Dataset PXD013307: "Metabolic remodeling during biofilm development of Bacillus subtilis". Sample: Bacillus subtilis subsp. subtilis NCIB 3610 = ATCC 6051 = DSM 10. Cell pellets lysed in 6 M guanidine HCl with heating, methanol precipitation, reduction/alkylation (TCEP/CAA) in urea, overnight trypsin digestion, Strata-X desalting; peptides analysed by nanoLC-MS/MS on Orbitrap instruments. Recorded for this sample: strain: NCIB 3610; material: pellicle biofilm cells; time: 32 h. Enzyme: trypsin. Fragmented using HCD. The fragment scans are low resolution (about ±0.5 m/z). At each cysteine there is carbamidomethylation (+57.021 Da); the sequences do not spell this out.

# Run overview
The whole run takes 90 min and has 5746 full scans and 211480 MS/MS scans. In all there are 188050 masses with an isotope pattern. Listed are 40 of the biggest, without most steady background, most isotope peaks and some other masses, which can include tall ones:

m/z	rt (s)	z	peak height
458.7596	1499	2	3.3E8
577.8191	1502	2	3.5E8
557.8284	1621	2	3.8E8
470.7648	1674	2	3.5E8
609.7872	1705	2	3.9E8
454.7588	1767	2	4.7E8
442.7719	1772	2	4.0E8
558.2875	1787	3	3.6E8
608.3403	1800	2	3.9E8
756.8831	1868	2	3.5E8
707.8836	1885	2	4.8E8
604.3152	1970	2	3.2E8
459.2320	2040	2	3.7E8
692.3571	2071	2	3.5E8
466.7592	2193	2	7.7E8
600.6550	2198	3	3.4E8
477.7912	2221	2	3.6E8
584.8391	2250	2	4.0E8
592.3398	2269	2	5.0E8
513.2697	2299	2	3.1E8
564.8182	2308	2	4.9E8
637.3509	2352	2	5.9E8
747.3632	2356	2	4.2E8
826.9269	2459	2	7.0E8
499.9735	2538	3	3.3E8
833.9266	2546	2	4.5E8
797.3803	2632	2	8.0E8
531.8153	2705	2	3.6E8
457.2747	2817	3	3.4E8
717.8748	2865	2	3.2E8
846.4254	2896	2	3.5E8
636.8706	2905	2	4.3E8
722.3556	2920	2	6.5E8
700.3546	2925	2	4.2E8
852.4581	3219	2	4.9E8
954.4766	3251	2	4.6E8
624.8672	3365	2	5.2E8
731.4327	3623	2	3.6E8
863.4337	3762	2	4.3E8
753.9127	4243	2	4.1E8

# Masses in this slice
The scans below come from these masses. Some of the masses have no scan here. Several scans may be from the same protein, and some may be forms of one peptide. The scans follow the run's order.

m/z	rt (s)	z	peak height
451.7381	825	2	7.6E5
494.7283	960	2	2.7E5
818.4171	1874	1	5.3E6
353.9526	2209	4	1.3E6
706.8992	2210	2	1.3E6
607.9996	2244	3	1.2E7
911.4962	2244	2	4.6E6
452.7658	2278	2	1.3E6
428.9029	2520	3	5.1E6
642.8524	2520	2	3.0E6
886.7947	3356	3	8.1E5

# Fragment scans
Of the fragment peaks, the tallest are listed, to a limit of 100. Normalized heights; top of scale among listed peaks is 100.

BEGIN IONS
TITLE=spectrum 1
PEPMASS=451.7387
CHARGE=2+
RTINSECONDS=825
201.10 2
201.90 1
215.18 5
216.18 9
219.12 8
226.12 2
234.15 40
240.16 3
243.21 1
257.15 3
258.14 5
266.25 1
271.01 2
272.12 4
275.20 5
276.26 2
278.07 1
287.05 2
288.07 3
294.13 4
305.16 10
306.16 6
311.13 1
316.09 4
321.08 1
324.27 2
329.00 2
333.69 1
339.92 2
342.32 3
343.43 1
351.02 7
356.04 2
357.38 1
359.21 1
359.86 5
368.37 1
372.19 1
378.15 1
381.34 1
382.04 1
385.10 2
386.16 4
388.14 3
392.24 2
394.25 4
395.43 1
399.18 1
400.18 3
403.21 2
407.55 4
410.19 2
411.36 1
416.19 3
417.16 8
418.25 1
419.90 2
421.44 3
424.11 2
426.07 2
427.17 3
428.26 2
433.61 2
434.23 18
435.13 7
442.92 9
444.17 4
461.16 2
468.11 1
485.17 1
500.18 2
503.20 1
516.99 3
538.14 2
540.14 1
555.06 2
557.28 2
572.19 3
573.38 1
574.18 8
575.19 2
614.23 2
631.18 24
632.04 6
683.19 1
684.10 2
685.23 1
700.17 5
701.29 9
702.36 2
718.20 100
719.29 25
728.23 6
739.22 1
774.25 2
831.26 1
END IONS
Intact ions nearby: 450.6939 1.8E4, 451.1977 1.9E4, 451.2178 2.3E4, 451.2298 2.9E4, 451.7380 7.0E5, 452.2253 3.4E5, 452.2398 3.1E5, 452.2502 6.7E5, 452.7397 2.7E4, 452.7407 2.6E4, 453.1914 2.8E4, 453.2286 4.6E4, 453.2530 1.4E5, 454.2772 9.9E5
What each peak is: 275.20 y2 +QK | 574.18 y5 +GNQ | 631.18 y6 +G | 718.20 y7 +S | 272.12 b3 +ALS | 257.15 y2-H2O | 258.14 y2-NH3 | 614.23 y6-NH3 | 700.17 y7-H2O | 701.29 y7-NH3 | 442.92 parent-H2O 2+ | 575.19 y5 13C | 632.04 y6 13C | 702.36 y7-NH3 13C | 719.29 y7 13C
Best match: ALSGGNQQK
How sure: very strong
Could also be: none
From: Guanosine import ATP-binding protein NupO (nupO, O05253)

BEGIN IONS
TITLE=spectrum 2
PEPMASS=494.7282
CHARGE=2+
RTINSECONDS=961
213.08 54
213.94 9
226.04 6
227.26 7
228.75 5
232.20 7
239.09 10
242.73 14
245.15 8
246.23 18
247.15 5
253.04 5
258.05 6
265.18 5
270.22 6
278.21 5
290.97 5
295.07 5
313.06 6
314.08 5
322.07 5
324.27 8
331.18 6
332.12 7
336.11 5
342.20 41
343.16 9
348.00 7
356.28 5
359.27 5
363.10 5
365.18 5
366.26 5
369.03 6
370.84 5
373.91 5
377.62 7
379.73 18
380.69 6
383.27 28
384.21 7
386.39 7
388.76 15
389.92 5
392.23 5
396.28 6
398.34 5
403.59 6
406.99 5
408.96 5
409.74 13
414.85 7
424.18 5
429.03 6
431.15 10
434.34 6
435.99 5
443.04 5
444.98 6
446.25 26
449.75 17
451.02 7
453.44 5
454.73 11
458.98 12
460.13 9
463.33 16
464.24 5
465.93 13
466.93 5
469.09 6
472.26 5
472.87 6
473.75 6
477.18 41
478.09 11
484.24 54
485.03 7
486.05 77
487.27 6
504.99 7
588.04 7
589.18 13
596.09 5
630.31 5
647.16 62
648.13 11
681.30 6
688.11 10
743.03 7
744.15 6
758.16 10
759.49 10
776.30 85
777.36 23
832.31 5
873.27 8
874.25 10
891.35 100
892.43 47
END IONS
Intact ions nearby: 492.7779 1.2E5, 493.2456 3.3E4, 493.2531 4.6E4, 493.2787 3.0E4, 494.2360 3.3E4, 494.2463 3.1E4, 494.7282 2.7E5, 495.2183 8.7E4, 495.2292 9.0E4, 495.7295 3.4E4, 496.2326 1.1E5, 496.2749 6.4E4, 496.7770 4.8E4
What each peak is: 246.23 y2 +AR | 383.27 y3 +H | 484.24 y4 +T | 242.73 y4 2+ | 647.16 y5 +Y | 776.30 y6 +E | 388.76 y6 2+ | 891.35 y7 +D | 446.25 y7 2+ | 213.08 b2 +PD | 342.20 b3 +E | 324.27 y5 2+ or b3-H2O | 486.05 parent-H2O 2+ | 384.21 y3 13C | 648.13 y5 13C | 777.36 y6 13C | 892.43 y7 13C
Best match: PDEYTHAR
How sure: very strong
Could also be: none
From: Guanosine import ATP-binding protein NupO (nupO, O05253)

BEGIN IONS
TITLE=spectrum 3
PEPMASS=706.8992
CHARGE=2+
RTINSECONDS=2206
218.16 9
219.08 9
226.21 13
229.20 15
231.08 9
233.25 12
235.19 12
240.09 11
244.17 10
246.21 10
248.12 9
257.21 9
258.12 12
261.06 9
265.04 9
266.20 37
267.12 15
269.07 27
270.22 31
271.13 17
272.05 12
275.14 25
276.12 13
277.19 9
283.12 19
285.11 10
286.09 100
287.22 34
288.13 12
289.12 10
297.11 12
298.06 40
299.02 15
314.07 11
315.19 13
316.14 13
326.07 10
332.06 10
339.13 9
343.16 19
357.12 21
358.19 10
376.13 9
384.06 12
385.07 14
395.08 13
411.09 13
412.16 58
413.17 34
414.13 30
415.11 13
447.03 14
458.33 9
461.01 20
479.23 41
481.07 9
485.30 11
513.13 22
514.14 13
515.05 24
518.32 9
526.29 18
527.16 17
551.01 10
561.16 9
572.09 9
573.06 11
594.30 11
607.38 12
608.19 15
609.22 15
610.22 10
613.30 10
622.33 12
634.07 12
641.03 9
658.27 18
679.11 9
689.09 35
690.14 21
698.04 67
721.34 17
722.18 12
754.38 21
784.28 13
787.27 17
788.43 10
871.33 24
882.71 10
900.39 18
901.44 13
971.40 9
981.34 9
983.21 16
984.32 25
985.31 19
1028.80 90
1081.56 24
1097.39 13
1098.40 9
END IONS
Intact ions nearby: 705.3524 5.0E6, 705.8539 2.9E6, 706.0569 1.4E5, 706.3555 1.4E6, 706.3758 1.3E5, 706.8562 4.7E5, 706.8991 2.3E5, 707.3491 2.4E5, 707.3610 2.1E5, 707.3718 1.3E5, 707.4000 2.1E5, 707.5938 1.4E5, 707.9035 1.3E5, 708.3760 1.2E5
What each peak is: 275.14 y2 +KK | 412.16 y3 +H | 658.27 y5 +FV | 900.39 y7 +IE | 286.09 b3 +GLD | 385.07 b4 +V | 513.13 b6 +GA | 357.12 a4 | 258.12 a3 or y2-NH3 | 698.04 parent-H2O 2+ | 901.44 y7 13C
Best match: GLDVGAIEFVHKK
How sure: very strong
Could also be: none
From: Guanosine import ATP-binding protein NupO (nupO, O05253)

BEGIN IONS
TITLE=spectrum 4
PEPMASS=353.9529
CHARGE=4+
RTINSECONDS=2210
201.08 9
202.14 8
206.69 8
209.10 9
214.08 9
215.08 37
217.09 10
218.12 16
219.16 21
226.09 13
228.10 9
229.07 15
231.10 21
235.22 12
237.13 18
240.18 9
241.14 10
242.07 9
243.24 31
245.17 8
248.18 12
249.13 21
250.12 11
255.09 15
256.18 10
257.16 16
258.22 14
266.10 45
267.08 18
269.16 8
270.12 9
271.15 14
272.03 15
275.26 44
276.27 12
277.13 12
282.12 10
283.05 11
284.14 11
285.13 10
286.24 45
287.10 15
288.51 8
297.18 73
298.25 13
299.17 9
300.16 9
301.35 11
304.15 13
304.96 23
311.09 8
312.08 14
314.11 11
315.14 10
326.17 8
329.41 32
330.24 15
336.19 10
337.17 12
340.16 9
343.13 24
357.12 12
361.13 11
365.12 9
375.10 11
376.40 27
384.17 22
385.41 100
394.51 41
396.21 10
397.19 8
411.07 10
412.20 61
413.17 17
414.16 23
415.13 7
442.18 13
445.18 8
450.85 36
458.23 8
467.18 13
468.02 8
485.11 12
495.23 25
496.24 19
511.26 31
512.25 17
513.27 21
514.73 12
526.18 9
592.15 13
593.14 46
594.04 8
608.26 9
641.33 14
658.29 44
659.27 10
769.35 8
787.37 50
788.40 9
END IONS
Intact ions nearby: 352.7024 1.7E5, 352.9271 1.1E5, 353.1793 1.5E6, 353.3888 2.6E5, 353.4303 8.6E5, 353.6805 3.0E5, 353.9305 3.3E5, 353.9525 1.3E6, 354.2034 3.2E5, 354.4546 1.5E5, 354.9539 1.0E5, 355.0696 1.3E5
Same neutral mass as scan 3, in a different charge state and at about the same time. Shared peaks include scan 3's b3, b6, y2, y3 and y5.
What each peak is: 275.26 y2 +KK | 412.20 y3 +H | 206.69 y3 2+ | 511.26 y4 +V | 658.29 y5 +F | 787.37 y6 +E | 394.51 y6 2+ | 450.85 y7 2+ +I | 514.73 y9 2+ +GA | 286.24 b3 +GLD | 442.18 b5 +VG | 513.27 b6 +A | 413.17 y3 13C | 659.27 y5 13C | 788.40 y6 13C
Best match: GLDVGAIEFVHKK
How sure: very strong
Could also be: none
From: Guanosine import ATP-binding protein NupO (nupO, O05253)

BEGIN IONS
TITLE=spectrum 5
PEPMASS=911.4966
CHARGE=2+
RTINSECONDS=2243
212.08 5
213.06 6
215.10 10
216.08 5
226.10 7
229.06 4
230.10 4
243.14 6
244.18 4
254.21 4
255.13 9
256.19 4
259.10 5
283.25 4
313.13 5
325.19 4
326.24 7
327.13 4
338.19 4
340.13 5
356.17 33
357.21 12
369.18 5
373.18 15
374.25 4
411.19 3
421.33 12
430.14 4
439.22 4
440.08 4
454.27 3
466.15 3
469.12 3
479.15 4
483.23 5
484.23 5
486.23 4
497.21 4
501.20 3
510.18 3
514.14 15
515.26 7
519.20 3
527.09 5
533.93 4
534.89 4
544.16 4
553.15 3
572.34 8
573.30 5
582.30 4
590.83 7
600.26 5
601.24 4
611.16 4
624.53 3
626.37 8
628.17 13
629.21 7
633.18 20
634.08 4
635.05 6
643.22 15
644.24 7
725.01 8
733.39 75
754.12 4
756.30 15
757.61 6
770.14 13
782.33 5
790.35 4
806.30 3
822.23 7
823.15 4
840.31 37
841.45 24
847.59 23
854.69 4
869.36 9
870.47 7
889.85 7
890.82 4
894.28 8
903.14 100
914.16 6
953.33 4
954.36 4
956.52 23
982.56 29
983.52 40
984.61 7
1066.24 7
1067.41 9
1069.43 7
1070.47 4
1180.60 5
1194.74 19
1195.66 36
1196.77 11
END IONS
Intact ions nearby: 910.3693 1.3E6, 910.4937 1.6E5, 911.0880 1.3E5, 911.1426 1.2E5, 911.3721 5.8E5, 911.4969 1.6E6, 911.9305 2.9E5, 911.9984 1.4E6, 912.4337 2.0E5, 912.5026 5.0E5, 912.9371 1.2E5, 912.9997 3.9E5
What each peak is: 373.18 y3 +PTR | 501.20 y4 +Q | 572.34 y5 +A | 643.22 y6 +A | 756.30 y7 +I | 869.36 y8 +L | 982.56 y9 +L | 1194.74 y11 +PD | 733.39 y13 2+ +RN | 243.14 b2 +EI | 514.14 b4 +DR | 628.17 b5 +N | 840.31 b7 +PD | 953.33 b8 +L | 356.17 y3-NH3 | 340.13 b3-H2O | 497.21 b4-NH3 | 611.16 b5-NH3 | 822.23 b7-H2O | 215.10 a2 | 486.23 a4 | 600.26 a5 | 357.21 y3-NH3 13C | 374.25 y3 13C | 644.24 y6 13C | 841.45 b7 13C
Best match: EIDRNPDLLIAAQPTR
How sure: very strong
Could also be: none
From: Guanosine import ATP-binding protein NupO (nupO, O05253)

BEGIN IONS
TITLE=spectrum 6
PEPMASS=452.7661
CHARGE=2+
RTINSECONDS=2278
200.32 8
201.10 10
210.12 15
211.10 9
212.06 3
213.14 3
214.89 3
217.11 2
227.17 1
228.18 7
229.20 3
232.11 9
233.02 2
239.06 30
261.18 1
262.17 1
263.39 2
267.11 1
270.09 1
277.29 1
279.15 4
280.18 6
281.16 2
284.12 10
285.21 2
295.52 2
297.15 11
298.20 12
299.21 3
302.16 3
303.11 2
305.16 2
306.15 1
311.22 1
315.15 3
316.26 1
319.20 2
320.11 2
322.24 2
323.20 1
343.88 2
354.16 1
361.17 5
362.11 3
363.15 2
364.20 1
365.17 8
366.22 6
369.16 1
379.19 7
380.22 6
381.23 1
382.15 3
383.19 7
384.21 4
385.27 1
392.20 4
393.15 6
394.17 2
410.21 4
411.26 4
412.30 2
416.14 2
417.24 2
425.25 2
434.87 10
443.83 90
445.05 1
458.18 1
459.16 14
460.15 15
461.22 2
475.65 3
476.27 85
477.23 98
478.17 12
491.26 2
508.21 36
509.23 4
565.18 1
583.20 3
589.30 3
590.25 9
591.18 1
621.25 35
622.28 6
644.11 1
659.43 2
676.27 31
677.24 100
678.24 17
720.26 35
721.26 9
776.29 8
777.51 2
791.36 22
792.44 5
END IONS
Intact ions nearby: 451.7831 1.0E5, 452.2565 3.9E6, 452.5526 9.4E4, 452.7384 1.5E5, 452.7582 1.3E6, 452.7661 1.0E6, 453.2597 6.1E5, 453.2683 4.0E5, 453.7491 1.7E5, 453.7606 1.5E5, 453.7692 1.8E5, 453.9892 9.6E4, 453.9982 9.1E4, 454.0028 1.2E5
What each peak is: 232.11 y2 +GR | 361.17 y3 +E | 508.21 y4 +F | 621.25 y5 +I | 720.26 y6 +V | 791.36 y7 +A | 284.12 b3 +IAV | 379.19 b4-H2O | 443.83 parent-H2O 2+ | 509.23 y4 13C | 622.28 y5 13C | 721.26 y6 13C | 792.44 y7 13C
Best match: IAVIFEGR
How sure: very strong
Could also be: none
From: Guanosine import ATP-binding protein NupO (nupO, O05253)

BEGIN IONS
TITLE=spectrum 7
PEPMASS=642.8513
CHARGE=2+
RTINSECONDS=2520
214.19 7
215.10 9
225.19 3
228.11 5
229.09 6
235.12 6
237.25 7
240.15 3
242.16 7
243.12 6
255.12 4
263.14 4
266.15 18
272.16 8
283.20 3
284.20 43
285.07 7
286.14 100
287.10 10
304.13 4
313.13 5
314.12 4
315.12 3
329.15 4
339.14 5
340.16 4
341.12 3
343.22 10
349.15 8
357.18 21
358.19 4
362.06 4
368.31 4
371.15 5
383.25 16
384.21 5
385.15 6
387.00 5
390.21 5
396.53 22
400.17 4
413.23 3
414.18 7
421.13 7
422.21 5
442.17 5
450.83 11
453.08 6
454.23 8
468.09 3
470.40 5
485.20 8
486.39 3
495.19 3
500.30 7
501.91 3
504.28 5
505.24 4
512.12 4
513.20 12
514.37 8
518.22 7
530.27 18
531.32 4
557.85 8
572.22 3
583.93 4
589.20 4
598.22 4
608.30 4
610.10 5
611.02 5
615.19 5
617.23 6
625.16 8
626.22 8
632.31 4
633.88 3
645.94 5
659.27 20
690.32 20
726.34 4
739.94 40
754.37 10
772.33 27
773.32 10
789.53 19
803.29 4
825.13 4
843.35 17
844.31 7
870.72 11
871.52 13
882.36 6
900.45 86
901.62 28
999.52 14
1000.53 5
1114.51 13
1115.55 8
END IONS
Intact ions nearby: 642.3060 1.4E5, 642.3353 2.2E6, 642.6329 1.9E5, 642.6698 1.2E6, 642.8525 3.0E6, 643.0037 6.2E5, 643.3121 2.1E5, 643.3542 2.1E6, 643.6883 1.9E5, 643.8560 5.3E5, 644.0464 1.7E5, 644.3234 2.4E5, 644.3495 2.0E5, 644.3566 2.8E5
Relative to scan 4, this peptide measures about 128.09 Da lighter. The peaks in common include that scan's b3, b5 and b6. Shifted by that mass, divided by the ion's charge: that scan's y3 to 284.20 (y2 here), y4 to 383.25 (y3 here), y5 to 530.27 (y4 here), y6 to 659.27 (y5 here), y9 2+ to 450.83 (y8 2+ here).
What each peak is: 284.20 y2 +HK | 383.25 y3 +V | 530.27 y4 +F | 659.27 y5 +E | 772.33 y6 +I | 843.35 y7 +A | 900.45 y8 +G | 450.83 y8 2+ | 999.52 y9 +V | 1114.51 y10 +D | 557.85 y10 2+ | 286.14 b3 +GLD | 385.15 b4 +V | 442.17 b5 +G | 513.20 b6 +A | 266.15 y2-H2O | 754.37 y6-H2O | 495.19 b6-H2O | 608.30 b7-H2O | 357.18 a4 | 414.18 a5 | 384.21 y3 13C | 531.32 y4 13C | 773.32 y6 13C | 844.31 y7 13C | 901.62 y8 13C | 1000.53 y9 13C | 1115.55 y10 13C
Best match: GLDVGAIEFVHK
How sure: very strong
Could also be: none
From: Guanosine import ATP-binding protein NupO (nupO, O05253)

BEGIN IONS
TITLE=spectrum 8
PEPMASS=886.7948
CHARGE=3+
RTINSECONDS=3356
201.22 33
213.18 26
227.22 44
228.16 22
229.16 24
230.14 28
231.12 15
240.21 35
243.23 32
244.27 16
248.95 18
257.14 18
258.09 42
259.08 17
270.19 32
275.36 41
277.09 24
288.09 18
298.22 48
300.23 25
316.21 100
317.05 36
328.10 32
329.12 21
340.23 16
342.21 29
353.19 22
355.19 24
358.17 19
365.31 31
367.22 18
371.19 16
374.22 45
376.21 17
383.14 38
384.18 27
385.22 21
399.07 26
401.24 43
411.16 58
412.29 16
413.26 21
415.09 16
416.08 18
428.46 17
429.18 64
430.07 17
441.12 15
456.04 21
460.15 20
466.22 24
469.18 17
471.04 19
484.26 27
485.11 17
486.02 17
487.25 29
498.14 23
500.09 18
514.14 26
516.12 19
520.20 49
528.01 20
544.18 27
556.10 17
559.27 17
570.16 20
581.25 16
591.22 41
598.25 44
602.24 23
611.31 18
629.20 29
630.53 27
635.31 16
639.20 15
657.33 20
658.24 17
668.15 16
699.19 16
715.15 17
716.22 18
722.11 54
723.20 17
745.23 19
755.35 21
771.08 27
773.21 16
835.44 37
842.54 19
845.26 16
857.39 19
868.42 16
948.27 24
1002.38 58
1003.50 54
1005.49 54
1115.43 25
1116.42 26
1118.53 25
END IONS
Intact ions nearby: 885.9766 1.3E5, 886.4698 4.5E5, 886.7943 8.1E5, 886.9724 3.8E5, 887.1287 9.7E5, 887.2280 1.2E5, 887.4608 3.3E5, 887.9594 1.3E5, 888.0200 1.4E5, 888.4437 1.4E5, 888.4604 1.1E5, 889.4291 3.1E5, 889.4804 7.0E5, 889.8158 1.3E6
What each peak is: 275.36 y2 +QK | 376.21 y3 +T | 520.20 y5 +GS | 591.22 y6 +A | 722.11 y7 +M | 835.44 y8 +L | 1005.49 y10 +GL | 1118.53 y11 +L | 227.22 b2 +II | 298.22 b3 +A | 484.26 b5 +SV | 598.25 b6 +N | 771.08 b14 2+ | 257.14 y2-H2O | 358.17 y3-H2O | 367.22 b4-H2O | 466.22 b5-H2O | 581.25 b6-NH3 | 270.19 a3 | 723.20 y7 13C
Best match: IIASVNPQETTEQELGLLMAGSTQK
How sure: very strong
Could also be: none
From: Guanosine import ATP-binding protein NupO (nupO, O05253)

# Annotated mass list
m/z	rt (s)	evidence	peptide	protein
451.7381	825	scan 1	ALSGGNQQK	nupO
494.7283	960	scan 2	PDEYTHAR	nupO
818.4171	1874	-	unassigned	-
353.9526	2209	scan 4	GLDVGAIEFVHKK	nupO
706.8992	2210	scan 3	GLDVGAIEFVHKK	nupO
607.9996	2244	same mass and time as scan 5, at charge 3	EIDRNPDLLIAAQPTR	nupO
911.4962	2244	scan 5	EIDRNPDLLIAAQPTR	nupO
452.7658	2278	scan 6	IAVIFEGR	nupO
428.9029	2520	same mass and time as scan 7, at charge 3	GLDVGAIEFVHK	nupO
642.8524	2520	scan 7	GLDVGAIEFVHK	nupO
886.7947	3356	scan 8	IIASVNPQETTEQELGLLMAGSTQK	nupO

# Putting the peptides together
- Scans 1, 2, 3, 4, 5, 6, 7 and 8: 7 peptides of Guanosine import ATP-binding protein NupO (nupO, O05253). These scans cover residues 393-409, 415-443 and 471-503 of its 510 residues.